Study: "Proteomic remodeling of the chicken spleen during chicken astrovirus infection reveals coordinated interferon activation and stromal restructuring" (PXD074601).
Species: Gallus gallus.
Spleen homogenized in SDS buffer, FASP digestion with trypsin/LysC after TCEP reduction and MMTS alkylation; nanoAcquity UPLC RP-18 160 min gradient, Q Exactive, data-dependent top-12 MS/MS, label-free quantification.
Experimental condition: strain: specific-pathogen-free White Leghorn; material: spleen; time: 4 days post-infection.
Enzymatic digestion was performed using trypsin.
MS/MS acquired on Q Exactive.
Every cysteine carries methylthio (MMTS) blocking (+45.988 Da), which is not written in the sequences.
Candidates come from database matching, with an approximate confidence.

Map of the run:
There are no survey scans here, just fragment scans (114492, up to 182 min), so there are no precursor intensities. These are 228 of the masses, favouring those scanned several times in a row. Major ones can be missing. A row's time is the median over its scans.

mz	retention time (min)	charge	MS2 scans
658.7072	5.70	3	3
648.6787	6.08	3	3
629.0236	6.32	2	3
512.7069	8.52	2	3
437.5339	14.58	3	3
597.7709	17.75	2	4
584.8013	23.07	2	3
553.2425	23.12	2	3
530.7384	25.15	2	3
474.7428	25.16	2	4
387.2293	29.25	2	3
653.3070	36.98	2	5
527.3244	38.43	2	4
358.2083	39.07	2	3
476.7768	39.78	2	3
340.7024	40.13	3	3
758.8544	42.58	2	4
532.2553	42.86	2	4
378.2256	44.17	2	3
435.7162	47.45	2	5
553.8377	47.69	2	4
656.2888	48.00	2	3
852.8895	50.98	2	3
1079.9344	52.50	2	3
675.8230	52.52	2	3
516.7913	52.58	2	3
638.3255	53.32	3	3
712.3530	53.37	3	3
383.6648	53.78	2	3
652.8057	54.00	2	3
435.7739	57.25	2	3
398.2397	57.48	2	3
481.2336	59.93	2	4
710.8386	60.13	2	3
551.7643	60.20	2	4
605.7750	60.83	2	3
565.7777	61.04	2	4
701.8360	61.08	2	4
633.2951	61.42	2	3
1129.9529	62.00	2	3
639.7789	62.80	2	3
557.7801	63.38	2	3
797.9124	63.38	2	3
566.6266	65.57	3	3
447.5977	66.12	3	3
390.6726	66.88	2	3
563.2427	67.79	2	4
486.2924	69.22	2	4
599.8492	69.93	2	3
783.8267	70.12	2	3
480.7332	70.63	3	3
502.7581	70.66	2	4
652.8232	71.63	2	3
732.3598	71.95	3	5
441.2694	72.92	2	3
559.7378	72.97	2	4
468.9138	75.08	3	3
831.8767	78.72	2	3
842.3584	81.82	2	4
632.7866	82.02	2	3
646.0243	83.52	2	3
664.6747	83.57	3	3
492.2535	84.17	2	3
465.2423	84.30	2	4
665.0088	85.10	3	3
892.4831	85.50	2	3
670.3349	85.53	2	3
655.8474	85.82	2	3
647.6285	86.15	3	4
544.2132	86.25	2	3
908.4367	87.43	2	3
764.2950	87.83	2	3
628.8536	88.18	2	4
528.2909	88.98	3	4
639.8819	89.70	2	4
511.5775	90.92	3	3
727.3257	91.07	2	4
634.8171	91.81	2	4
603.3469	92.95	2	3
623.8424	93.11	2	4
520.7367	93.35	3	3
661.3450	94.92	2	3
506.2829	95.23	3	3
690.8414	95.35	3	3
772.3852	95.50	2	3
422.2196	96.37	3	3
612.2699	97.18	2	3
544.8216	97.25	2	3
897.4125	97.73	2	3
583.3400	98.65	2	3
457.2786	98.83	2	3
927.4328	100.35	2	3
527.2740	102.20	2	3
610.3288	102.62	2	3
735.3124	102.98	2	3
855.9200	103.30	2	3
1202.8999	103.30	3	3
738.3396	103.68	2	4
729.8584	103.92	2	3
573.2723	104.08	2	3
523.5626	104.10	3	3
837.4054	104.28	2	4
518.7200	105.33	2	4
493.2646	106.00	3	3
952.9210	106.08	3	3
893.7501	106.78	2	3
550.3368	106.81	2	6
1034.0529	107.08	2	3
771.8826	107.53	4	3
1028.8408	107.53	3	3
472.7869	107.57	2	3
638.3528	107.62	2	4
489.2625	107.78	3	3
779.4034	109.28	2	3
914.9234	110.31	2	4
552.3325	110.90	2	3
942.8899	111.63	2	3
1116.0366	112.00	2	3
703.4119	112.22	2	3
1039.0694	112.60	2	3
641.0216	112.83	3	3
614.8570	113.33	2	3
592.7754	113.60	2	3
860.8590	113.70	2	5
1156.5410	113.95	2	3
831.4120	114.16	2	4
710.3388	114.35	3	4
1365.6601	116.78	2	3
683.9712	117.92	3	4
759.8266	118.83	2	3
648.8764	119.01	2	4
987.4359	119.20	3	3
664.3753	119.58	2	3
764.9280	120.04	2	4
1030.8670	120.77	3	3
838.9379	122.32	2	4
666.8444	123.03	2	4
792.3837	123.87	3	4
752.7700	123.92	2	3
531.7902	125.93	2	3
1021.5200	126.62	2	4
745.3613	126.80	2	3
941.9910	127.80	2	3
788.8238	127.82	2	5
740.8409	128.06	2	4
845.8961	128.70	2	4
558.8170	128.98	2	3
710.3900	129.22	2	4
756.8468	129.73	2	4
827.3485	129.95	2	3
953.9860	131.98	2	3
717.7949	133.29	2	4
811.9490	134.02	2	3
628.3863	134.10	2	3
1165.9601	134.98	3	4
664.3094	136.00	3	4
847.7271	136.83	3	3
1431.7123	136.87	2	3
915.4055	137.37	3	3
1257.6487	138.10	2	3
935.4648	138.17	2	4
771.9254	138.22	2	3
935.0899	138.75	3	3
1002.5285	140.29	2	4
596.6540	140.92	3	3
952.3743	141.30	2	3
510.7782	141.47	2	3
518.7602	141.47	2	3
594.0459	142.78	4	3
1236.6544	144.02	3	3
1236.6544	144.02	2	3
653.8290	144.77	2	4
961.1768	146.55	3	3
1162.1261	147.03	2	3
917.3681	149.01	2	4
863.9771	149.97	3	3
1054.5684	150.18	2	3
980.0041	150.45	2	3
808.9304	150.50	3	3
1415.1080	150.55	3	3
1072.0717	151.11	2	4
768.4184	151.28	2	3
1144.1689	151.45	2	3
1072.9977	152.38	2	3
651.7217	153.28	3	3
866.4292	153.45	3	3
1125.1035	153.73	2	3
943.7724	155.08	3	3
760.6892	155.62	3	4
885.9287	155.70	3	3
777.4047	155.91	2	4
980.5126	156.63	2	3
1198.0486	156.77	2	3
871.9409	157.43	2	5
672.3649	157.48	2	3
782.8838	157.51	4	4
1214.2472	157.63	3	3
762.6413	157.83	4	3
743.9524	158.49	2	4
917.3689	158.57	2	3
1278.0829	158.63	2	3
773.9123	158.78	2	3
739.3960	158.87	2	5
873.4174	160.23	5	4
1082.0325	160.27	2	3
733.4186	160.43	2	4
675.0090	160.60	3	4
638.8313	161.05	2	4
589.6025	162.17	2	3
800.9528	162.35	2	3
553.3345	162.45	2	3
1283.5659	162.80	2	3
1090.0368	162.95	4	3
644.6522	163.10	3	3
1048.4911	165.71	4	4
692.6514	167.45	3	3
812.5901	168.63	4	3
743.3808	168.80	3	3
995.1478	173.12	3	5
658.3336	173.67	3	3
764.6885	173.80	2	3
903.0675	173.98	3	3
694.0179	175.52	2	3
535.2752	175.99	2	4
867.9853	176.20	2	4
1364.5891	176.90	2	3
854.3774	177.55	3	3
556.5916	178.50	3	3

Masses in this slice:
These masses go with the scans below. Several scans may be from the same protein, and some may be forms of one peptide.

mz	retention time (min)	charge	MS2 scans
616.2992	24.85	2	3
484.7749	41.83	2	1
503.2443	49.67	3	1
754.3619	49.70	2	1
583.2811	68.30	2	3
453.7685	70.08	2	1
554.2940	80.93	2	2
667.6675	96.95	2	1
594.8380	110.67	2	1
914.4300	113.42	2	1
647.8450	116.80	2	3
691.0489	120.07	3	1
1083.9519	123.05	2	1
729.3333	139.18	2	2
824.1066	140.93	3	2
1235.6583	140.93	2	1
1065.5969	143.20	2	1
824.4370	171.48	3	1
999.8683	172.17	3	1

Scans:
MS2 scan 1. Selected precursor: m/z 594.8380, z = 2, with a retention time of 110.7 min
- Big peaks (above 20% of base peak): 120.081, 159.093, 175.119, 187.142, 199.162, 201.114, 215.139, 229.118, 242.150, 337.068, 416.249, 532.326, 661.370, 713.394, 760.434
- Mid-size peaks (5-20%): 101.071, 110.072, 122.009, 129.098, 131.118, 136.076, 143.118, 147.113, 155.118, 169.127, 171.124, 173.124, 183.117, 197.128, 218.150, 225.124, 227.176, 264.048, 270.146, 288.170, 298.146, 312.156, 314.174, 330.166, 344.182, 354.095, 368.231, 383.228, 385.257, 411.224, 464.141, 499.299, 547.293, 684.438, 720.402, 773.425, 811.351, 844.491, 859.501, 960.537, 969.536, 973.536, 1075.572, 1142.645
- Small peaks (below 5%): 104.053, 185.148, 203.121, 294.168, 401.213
Rank 1: LDTVVEFPIR (highly likely, 90%)
Protein: Ubiquitin carboxyl-terminal hydrolase (RCJMB04_11i7, Q5ZKD8)
Fragment assignments:
  120.081 immonium F
  175.119 y1
  229.118 b2
  312.156 b3-H2O
  330.166 b3
  368.231 y3-NH3
  385.257 y3
  411.224 b4-H2O
  532.326 y4
  661.370 y5
  760.434 y6
  859.501 y7
  1075.572 y9

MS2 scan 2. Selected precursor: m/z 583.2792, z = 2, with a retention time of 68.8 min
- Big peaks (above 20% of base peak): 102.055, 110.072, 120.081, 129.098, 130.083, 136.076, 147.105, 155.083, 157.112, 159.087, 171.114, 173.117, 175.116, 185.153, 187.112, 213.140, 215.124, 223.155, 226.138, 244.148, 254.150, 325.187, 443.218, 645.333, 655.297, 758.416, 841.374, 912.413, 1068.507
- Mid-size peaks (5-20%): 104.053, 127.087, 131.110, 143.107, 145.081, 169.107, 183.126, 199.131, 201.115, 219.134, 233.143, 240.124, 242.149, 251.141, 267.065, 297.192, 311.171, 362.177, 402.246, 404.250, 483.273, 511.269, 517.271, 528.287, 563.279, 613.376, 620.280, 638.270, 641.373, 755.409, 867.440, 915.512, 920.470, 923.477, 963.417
Rank 1: PGVAWPDMHR (almost certain, 99%)
Protein: Xaa-Pro dipeptidase (PEPD, A0A8V1A490)
Fragment assignments:
  104.053 immonium M
  110.072 immonium H
  127.087 a2
  155.083 b2
  175.116 y1
  254.150 b3
  297.192 a4
  325.187 b4
  443.218 y3
  483.273 a5
  511.269 b5
  638.270 y5-NH3
  655.297 y5
  841.374 y6
  912.413 y7
  1068.507 y9

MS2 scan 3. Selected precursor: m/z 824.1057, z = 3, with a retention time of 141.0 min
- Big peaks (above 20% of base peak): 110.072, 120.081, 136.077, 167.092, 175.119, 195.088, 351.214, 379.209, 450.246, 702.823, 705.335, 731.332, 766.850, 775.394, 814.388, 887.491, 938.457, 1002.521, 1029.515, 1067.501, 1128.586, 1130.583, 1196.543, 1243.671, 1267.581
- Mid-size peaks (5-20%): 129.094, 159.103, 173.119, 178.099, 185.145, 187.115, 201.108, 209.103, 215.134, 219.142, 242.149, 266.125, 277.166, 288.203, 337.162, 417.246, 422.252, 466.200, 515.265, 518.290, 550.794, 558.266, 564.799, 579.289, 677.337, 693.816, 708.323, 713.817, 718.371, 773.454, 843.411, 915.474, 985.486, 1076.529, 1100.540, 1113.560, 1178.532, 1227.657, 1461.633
Rank 1: SVYAHFPINVVIQDNGSLVEIR (almost certain, 99%)
Protein: Large ribosomal subunit protein uL6 (RPL9, A0A1D5NVI1)
Fragment assignments:
  110.072 immonium H
  120.081 immonium F
  136.077 immonium Y
  175.119 y1
  288.203 y2
  417.246 y3
  515.265 b9++
  558.266 b5
  564.799 b10++
  677.337 a6
  705.335 b6
  773.454 y7
  887.491 y8
  915.474 b8
  985.486 y9-NH3
  1002.521 y9
  1029.515 b9
  1113.560 y10-NH3
  1128.586 b10
  1130.583 y10
  1227.657 b11
  1243.671 y11
Probably co-isolated: IAGHAEEYGAETLER, 2+, precursor 823.39. Ions: b3 242.149, b4 379.209, b5 450.246, y4 518.290, b6 579.289, y6 718.371, y7 775.394, y8 938.457, y9 1067.501, y10 1196.543, y11 1267.581

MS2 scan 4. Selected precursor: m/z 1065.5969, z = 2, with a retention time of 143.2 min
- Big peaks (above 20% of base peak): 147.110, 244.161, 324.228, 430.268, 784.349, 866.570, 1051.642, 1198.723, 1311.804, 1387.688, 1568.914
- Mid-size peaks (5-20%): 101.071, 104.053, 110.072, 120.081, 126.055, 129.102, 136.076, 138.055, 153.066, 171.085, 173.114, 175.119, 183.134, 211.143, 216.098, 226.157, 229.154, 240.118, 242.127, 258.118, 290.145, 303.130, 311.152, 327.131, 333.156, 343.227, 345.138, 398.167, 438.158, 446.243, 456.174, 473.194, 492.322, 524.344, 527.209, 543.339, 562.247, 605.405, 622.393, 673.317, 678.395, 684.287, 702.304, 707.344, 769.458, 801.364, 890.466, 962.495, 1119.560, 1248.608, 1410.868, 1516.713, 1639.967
Rank 1: QSSSTAGTVLFGQPLLISVPK (almost certain, 98%)
Protein: Ubiquitin carboxyl-terminal hydrolase (RCJMB04_11i7, Q5ZKD8)
Fragment assignments:
  101.071 a1
  120.081 immonium F
  129.102 y1-H2O
  211.143 int PL
  216.098 b2
  226.157 y2-H2O
  244.161 y2
  303.130 b3
  324.228 int PLL
  333.156 int FGQ
  343.227 y3
  430.268 y4
  473.194 b5-H2O
  524.344 int PLLIS
  562.247 b6
  702.304 b8-H2O
  801.364 b9-H2O
  866.570 y8
  1051.642 y10
  1198.723 y11
  1311.804 y12
  1410.868 y13
  1568.914 y15
  1639.967 y16

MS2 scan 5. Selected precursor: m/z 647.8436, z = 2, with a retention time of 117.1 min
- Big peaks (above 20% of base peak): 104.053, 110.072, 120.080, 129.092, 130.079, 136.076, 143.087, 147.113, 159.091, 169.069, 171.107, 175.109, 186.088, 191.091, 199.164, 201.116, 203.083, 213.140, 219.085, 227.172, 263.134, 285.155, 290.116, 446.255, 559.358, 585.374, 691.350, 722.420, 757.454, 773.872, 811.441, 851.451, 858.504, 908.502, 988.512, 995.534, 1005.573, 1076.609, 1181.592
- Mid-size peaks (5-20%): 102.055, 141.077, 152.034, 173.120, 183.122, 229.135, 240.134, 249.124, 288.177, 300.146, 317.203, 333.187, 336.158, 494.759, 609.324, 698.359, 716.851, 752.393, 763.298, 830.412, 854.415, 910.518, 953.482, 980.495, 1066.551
Rank 1: LGESWYLLASR (highly likely, 90%)
Protein: Ubiquitin carboxyl-terminal hydrolase (RCJMB04_11i7, Q5ZKD8)
Fragment assignments:
  102.055 immonium E
  136.076 immonium Y
  159.091 immonium W
  333.187 y3
  559.358 y5
  722.420 y6
  908.502 y7
  995.534 y8
  1181.592 y10
Probably co-isolated: GQVLNSDELHELYEGLK, 3+, precursor 648.66. Ions: y1 147.113, b2 186.088, b3 285.155, y5 609.324, y7 851.451, y8 988.512

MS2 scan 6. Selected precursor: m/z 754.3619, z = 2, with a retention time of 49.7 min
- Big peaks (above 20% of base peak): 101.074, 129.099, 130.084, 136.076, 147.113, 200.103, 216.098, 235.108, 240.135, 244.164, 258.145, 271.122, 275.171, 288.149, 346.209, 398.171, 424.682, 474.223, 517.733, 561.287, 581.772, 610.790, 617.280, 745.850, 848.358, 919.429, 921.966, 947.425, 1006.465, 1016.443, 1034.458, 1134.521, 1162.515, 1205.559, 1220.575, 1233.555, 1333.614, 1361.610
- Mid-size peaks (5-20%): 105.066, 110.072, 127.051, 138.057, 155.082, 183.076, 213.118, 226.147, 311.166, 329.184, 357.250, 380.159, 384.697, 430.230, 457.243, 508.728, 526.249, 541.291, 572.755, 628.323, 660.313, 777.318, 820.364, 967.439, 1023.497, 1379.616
Rank 1: MRPGVSCAVSQAQK (almost certain, 99%)
Protein: Large ribosomal subunit protein uL6 (RPL9, A0A1D5NVI1)
Fragment assignments:
  130.084 y1-NH3
  147.113 y1
  155.082 int PG
  200.103 int QA
  216.098 int SQ
  258.145 y2-NH3
  271.122 b2-NH3
  275.171 y2
  288.149 b2
  329.184 y3-NH3
  346.209 y3
  380.159 b7-H2O++
  424.682 b8++
  457.243 y4-NH3
  508.728 b10-H2O++
  517.733 b10++
  541.291 b5
  572.755 b11-H2O++
  610.790 y12++
  617.280 b12++
  628.323 b6
  745.850 prec-NH3++
  777.318 b7
  820.364 a8
  848.358 b8
  919.429 a9
  947.425 b9
  967.439 y9
  1006.465 a10
  1016.443 b10-H2O
  1034.458 b10
  1134.521 a11
  1162.515 b11
  1205.559 a12
  1220.575 y12
  1233.555 b12
  1333.614 a13
  1361.610 b13

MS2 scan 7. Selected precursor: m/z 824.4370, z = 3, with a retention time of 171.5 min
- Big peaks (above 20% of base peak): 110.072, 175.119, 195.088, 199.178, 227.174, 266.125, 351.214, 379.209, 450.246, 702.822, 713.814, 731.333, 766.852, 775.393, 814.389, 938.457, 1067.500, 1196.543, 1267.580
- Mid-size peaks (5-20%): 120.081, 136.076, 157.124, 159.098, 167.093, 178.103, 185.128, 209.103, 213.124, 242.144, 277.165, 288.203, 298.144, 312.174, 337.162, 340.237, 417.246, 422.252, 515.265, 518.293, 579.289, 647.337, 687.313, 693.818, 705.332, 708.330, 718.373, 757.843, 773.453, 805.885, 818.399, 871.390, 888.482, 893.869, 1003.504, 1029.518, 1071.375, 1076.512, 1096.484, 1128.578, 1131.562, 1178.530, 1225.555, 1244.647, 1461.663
Relative to scan 3, the neutral mass is about 0.99 Da heavier. The peaks in common include scan 3's b6, b9, b9++, b10, y1, y2, y3 and y7. Moved by the same mass: that scan's y8 to 888.482, y9 to 1003.504, y10 to 1131.562, y11 to 1244.647.
Rank 1: SVYAHFPINVVIQDN(deam)GSLVEIR (almost certain, 98%)
Protein: Large ribosomal subunit protein uL6 (RPL9, A0A1D5NVI1)
Fragment assignments:
  110.072 immonium H
  120.081 immonium F
  136.076 immonium Y
  175.119 y1
  288.203 y2
  417.246 y3
  515.265 b9++
  705.332 b6
  773.453 y7
  888.482 y8
  1003.504 y9
  1029.518 b9
  1128.578 b10
  1131.562 y10
  1244.647 y11

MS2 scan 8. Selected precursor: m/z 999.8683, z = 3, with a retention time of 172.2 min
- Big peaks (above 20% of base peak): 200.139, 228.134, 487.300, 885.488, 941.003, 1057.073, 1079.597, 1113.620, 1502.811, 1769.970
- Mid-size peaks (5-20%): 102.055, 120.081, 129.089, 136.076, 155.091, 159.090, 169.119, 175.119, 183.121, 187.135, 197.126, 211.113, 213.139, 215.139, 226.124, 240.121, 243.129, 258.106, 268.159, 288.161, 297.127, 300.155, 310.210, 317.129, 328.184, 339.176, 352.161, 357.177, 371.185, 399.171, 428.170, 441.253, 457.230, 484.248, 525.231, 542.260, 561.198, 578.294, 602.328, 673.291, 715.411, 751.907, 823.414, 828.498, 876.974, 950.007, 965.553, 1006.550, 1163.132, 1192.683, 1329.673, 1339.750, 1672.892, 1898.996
Rank 1: NLEQGMVLTIEPGIYFINHLLDQALR (almost certain, 99%)
Protein: Xaa-Pro dipeptidase (PEPD, A0A8V1A490)
Fragment assignments:
  102.055 immonium E
  120.081 immonium F
  136.076 immonium Y
  175.119 y1
  200.139 a2
  215.139 int LT
  228.134 b2
  258.106 int EQ
  317.129 int QGM
  357.177 b3
  487.300 y4
  525.231 b5-NH3
  542.260 b5
  578.294 int PGIYF
  602.328 y5
  673.291 b6
  715.411 y6
  751.907 y12++
  828.498 y7
  876.974 y15-NH3++
  885.488 y15++
  941.003 y16-H2O++
  950.007 y16++
  965.553 y8
  1006.550 y17++
  1057.073 y18++
  1079.597 y9
  1113.620 y19++
  1192.683 y10
  1339.750 y11
  1502.811 y12
  1672.892 y14
  1769.970 y15
  1898.996 y16

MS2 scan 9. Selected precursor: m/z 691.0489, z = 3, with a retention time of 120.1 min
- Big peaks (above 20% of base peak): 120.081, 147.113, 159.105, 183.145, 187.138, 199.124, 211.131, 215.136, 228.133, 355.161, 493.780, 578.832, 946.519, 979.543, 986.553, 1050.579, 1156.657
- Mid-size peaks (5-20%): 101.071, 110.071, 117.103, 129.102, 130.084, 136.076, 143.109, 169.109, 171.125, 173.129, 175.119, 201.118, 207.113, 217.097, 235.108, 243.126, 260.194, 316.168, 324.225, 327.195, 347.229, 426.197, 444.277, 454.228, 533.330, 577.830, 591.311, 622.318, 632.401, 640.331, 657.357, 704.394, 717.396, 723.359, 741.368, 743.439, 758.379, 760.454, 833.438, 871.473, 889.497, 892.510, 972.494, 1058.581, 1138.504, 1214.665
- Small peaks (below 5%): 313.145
Rank 1: TILSNQTVDIPEQVSVSLK (almost certain, 99%)
Protein: Large ribosomal subunit protein uL6 (RPL9, A0A1D5NVI1)
Fragment assignments:
  101.071 immonium Q
  129.102 y1-H2O
  130.084 y1-NH3
  147.113 y1
  215.136 b2
  260.194 y2
  347.229 y3
  355.161 int PEQ
  454.228 int PEQV
  493.780 y9++
  533.330 y5
  632.401 y6
  640.331 b6-NH3
  657.357 b6
  760.454 y7
  889.497 y8
  972.494 b9
  986.553 y9
  1214.665 y11

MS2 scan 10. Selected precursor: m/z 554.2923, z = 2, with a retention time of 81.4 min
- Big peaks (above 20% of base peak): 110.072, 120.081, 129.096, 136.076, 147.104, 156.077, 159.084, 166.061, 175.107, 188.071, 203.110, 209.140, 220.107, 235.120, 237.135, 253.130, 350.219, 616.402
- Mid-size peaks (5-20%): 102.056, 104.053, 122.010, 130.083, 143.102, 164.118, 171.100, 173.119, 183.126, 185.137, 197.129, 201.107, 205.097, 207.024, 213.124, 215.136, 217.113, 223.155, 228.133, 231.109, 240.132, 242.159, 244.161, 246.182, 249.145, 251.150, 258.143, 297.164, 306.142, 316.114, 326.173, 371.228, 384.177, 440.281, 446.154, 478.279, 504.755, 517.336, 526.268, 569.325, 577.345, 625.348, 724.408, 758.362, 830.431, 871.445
Rank 1: VHLGAVFMPH (almost certain, 99%)
Protein: Xaa-Pro dipeptidase (PEPD, A0A8V1A490)
Fragment assignments:
  104.053 immonium M
  110.072 immonium H
  120.081 immonium F
  156.077 y1
  209.140 a2
  223.155 int HL-CO
  228.133 int GAV
  235.120 y2-H2O
  237.135 b2
  251.150 int HL
  253.130 y2
  350.219 b3
  384.177 y3
  478.279 b5
  504.755 y9++
  577.345 b6
  724.408 b7
  758.362 y7
  871.445 y8

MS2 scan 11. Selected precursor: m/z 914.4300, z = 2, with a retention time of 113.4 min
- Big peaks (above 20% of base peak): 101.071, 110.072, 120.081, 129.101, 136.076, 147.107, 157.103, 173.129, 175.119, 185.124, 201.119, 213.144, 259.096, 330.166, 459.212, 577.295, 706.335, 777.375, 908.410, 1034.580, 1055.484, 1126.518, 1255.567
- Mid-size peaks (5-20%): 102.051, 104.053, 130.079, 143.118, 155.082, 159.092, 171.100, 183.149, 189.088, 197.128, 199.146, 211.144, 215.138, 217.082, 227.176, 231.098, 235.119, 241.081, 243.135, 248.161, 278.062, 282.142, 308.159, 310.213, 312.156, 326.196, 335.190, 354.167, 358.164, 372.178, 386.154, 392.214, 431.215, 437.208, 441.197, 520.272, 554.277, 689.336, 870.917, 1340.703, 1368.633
Rank 1: TVEEIEAFMAEGQGSTK isolated at M+1 (almost certain, 99%)
Protein: Xaa-Pro dipeptidase (PEPD, A0A8V1A490)
Fragment assignments:
  101.071 immonium Q
  104.053 immonium M
  120.081 immonium F
  129.101 y1-H2O
  173.129 a2
  189.088 int ST
  215.138 int EI-CO
  243.135 int EI
  248.161 y2
  312.156 b3-H2O
  330.166 b3
  335.190 y3
  354.167 int EEI-H2O
  358.164 int VEE
  372.178 int EEI
  392.214 y4
  431.215 a4
  441.197 b4-H2O
  459.212 b4
  520.272 y5
  554.277 b5-H2O
  577.295 y6
  706.335 y7
  777.375 y8
  908.410 y9
  1055.484 y10
  1126.518 y11
  1255.567 y12
  1368.633 y13

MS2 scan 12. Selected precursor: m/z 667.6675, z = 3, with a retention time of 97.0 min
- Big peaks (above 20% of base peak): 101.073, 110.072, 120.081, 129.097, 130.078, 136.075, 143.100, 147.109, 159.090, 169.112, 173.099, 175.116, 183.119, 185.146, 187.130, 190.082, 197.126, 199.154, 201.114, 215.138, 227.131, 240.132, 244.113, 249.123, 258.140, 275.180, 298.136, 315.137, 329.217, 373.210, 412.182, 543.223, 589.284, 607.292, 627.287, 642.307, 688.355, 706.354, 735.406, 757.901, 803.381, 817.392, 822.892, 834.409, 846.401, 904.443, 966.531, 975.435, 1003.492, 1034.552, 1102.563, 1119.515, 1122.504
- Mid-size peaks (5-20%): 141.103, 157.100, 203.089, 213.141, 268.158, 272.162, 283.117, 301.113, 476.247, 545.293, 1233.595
Rank 1: LSGVPAENMVVTDVYNHR (almost certain, 99%)
Protein: Ubiquitin carboxyl-terminal hydrolase (RCJMB04_11i7, Q5ZKD8)
Fragment assignments:
  110.072 immonium H
  136.075 immonium Y
  175.116 y1
  240.132 b3-H2O
  258.140 b3
  412.182 int PAEN
  543.223 int PAENM
  589.284 y4
  688.355 y5
  803.381 y6
  822.892 y14++
  904.443 y7
  1003.492 y8
  1102.563 y9
  1233.595 y10

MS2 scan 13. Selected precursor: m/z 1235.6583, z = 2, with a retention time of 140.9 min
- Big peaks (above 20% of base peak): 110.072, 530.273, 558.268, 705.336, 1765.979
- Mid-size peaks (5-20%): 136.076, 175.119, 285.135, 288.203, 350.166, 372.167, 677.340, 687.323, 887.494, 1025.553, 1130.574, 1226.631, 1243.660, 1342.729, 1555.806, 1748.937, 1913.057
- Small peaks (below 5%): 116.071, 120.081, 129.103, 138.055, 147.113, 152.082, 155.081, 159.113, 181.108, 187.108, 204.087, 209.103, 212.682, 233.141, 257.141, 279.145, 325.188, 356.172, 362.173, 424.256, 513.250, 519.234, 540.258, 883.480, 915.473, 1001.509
Same neutral mass as scan 3, in a different charge state and at about the same time. Shared peaks include scan 3's b5, b6, b8, y1, y2, y8, y10 and y11.
Rank 1: SVYAHFPINVVIQDNGSLVEIR (almost certain, 99%)
Protein: Large ribosomal subunit protein uL6 (RPL9, A0A1D5NVI1)
Fragment assignments:
  110.072 immonium H
  120.081 immonium F
  136.076 immonium Y
  159.113 a2
  175.119 y1
  181.108 int AH-CO
  187.108 b2
  209.103 int AH
  257.141 int HF-CO
  285.135 int HF
  288.203 y2
  325.188 int PIN
  350.166 b3
  356.172 int AHF
  372.167 int YAH
  424.256 int PINV
  519.234 int YAHF
  530.273 a5
  540.258 b5-H2O
  558.268 b5
  677.340 a6
  687.323 b6-H2O
  705.336 b6
  883.480 y16++
  887.494 y8
  915.473 b8
  1025.553 y18++
  1130.574 y10
  1243.660 y11
  1342.729 y12
  1748.937 y16-NH3
  1765.979 y16
  1913.057 y17

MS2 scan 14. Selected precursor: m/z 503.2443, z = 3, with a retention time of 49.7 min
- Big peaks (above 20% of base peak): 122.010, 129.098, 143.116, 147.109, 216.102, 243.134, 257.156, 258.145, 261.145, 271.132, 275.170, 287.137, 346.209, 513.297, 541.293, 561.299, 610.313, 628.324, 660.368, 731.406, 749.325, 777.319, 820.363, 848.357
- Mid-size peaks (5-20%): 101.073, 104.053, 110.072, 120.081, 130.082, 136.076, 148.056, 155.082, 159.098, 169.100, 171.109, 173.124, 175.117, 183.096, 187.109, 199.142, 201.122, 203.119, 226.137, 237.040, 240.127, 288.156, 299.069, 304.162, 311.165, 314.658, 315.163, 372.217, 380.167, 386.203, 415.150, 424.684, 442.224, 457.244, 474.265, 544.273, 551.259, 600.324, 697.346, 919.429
The same neutral mass as scan 6, in a different charge state and at about the same time. Shared peaks include scan 6's b5, b6, b7, b8, b8++, y2 and y3.
Rank 1: MRPGVSCAVSQAQK (almost certain, 99%)
Protein: Large ribosomal subunit protein uL6 (RPL9, A0A1D5NVI1)
Fragment assignments:
  101.073 immonium Q
  104.053 immonium M
  258.145 y2-NH3
  275.170 y2
  287.137 int SQA
  346.209 y3
  386.203 int AVSQ
  424.684 b8++
  442.224 b4
  457.244 y4-NH3
  474.265 y4
  513.297 a5
  541.293 b5
  544.273 y5-NH3
  561.299 y5
  610.313 b6-H2O
  628.324 b6
  660.368 y6
  731.406 y7
  749.325 a7
  777.319 b7
  820.363 a8
  848.357 b8

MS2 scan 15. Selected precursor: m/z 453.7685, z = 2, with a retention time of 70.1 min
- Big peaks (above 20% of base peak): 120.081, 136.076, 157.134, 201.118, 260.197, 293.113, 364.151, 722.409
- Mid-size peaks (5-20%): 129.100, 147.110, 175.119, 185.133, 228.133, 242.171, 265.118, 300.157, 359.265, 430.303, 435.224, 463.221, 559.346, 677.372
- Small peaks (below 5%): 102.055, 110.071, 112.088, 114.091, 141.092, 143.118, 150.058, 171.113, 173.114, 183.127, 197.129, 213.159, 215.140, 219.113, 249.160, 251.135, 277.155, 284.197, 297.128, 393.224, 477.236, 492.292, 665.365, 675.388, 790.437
Rank 1: AIYEAVLK (highly likely, 90%)
Protein: Xaa-Pro dipeptidase (PEPD, A0A8V1A490)
Fragment assignments:
  102.055 immonium E
  136.076 immonium Y
  143.118 int AV-CO
  157.134 a2
  171.113 int AV
  213.159 int VL
  249.160 int IY-CO
  260.197 y2
  265.118 int YE-CO
  277.155 int IY
  284.197 int AVL
  293.113 int YE
  300.157 int EAV
  359.265 y3
  364.151 int YEA
  430.303 y4
  463.221 int YEAV
  477.236 b4
  559.346 y5
  722.409 y6

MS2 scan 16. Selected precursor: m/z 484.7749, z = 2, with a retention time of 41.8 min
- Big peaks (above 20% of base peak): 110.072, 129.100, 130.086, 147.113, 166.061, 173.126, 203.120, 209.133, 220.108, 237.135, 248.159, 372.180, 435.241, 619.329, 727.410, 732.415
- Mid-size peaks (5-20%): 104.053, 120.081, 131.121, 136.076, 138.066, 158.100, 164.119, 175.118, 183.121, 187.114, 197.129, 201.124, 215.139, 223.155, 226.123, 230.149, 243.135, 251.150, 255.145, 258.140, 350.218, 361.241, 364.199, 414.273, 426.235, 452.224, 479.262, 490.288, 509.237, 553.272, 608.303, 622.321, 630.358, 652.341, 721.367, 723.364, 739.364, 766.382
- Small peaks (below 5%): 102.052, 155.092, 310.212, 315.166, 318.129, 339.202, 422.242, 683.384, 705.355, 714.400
Rank 1: VHLEELTK (almost certain, 99%)
Protein: Xaa-Pro dipeptidase (PEPD, A0A8V1A490)
Fragment assignments:
  110.072 immonium H
  130.086 y1-NH3
  147.113 y1
  197.129 int LT-H2O
  215.139 int LT
  223.155 int HL-CO
  230.149 y2-H2O
  237.135 b2
  243.135 int LE
  248.159 y2
  251.150 int HL
  350.218 b3
  361.241 y3
  372.180 int LEE
  426.235 y7-H2O++
  435.241 y7++
  479.262 b4
  490.288 y4
  509.237 int HLEE
  608.303 b5
  619.329 y5
  714.400 y6-H2O
  732.415 y6

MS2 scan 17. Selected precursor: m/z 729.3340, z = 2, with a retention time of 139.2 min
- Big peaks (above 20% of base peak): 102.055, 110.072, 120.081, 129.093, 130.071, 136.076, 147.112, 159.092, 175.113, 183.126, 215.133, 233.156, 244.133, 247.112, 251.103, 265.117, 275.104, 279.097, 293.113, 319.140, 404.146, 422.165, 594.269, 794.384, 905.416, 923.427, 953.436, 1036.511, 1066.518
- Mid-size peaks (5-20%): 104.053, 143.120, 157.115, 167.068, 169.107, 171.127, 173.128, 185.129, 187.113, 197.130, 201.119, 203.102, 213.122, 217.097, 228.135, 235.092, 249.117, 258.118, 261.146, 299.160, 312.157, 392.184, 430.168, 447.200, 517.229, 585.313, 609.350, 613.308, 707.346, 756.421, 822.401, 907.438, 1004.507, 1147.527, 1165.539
Rank 1: EYELESLFQHY (almost certain, 99%)
Protein: Xaa-Pro dipeptidase (PEPD, A0A8V1A490)
Fragment assignments:
  102.055 a1
  110.072 immonium H
  120.081 immonium F
  136.076 immonium Y
  265.117 a2
  275.104 b2-H2O
  293.113 b2
  319.140 y2
  404.146 b3-H2O
  430.168 y3-NH3
  447.200 y3
  517.229 b4-H2O
  594.269 y4
  707.346 y5
  794.384 y6
  905.416 y7-H2O
  923.427 y7
  1036.511 y8

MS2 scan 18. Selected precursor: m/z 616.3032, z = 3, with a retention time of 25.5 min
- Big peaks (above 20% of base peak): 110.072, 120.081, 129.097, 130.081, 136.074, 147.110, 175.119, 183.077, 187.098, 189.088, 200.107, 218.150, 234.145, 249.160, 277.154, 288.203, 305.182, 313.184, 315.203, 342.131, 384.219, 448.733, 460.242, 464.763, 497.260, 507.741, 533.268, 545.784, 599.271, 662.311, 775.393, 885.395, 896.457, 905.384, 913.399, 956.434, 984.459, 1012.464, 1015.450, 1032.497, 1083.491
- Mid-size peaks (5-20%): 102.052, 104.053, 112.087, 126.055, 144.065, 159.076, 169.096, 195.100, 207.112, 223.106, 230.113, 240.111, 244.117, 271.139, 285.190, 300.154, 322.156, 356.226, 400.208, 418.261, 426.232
Rank 1: unassigned

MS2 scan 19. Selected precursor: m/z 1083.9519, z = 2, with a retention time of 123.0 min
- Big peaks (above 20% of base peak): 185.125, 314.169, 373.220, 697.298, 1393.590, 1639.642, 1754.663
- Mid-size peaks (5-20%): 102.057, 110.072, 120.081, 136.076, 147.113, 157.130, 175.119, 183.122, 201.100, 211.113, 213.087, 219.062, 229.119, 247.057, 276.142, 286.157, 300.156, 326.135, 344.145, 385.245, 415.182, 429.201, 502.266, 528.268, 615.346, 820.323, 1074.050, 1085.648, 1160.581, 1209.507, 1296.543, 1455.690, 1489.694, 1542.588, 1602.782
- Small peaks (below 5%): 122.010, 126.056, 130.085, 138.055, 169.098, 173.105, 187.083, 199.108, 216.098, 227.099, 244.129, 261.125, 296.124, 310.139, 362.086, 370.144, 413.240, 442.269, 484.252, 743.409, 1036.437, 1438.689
Rank 1: LAEVDPCPSEGCMQIEPTR (almost certain, 99%)
Protein: Ubiquitin carboxyl-terminal hydrolase (RCJMB04_11i7, Q5ZKD8)
Fragment assignments:
  175.119 y1
  185.125 b2
  199.108 int PT
  213.087 int DP
  219.062 int PC-CO
  229.119 int EV
  247.057 int PC
  300.156 int AEV
  314.169 b3
  326.135 int EVD-H2O
  344.145 int EVD
  362.086 int DPC
  373.220 y3
  385.245 a4
  413.240 b4
  415.182 int AEVD
  484.252 y4-H2O
  502.266 y4
  528.268 b5
  615.346 y5
  697.298 y12++
  743.409 y6
  820.323 y14++
  1209.507 y10
  1296.543 y11
  1393.590 y12
  1542.588 y13
  1639.642 y14
  1754.663 y15

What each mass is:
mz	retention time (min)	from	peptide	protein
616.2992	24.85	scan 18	unknown	-
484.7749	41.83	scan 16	VHLEELTK	PEPD
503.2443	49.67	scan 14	MRPGVSCAVSQAQK	RPL9
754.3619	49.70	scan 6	MRPGVSCAVSQAQK	RPL9
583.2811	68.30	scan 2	PGVAWPDMHR	PEPD
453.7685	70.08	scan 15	AIYEAVLK	PEPD
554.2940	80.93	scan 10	VHLGAVFMPH	PEPD
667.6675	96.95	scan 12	LSGVPAENMVVTDVYNHR	Ubiquitin carboxyl-terminal hydrolase (Q5ZKD8)
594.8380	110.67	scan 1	LDTVVEFPIR	Ubiquitin carboxyl-terminal hydrolase (Q5ZKD8)
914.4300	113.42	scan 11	TVEEIEAFMAEGQGSTK isolated at M+1	PEPD
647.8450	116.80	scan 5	LGESWYLLASR	Ubiquitin carboxyl-terminal hydrolase (Q5ZKD8)
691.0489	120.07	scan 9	TILSNQTVDIPEQVSVSLK	RPL9
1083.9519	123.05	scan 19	LAEVDPCPSEGCMQIEPTR	Ubiquitin carboxyl-terminal hydrolase (Q5ZKD8)
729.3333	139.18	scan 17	EYELESLFQHY	PEPD
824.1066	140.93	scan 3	SVYAHFPINVVIQDNGSLVEIR	RPL9
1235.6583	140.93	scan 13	SVYAHFPINVVIQDNGSLVEIR	RPL9
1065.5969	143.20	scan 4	QSSSTAGTVLFGQPLLISVPK	Ubiquitin carboxyl-terminal hydrolase (Q5ZKD8)
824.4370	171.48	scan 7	SVYAHFPINVVIQDN(deam)GSLVEIR	RPL9
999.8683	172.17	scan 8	NLEQGMVLTIEPGIYFINHLLDQALR	PEPD

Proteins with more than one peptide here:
- Scans 1, 4, 5, 12 and 19: 5 peptides of Ubiquitin carboxyl-terminal hydrolase (RCJMB04_11i7, Q5ZKD8). These scans cover residues 54-64, 550-567, 616-636, 701-719 and 858-867 of its 964 residues.
- Scans 2, 8, 10, 11, 15, 16 and 17: 7 peptides of Xaa-Pro dipeptidase (PEPD, A0A8V1A490). These scans cover residues 482-492, 567-574, 585-594, 599-606, 620-629, 665-690 and 734-750 of its 760 residues.
- Scans 3, 6, 7, 9, 13 and 14: 3 peptides of Large ribosomal subunit protein uL6 (RPL9, A0A1D5NVI1). These scans cover residues 3-21, 94-115 and 128-141 of its 192 residues.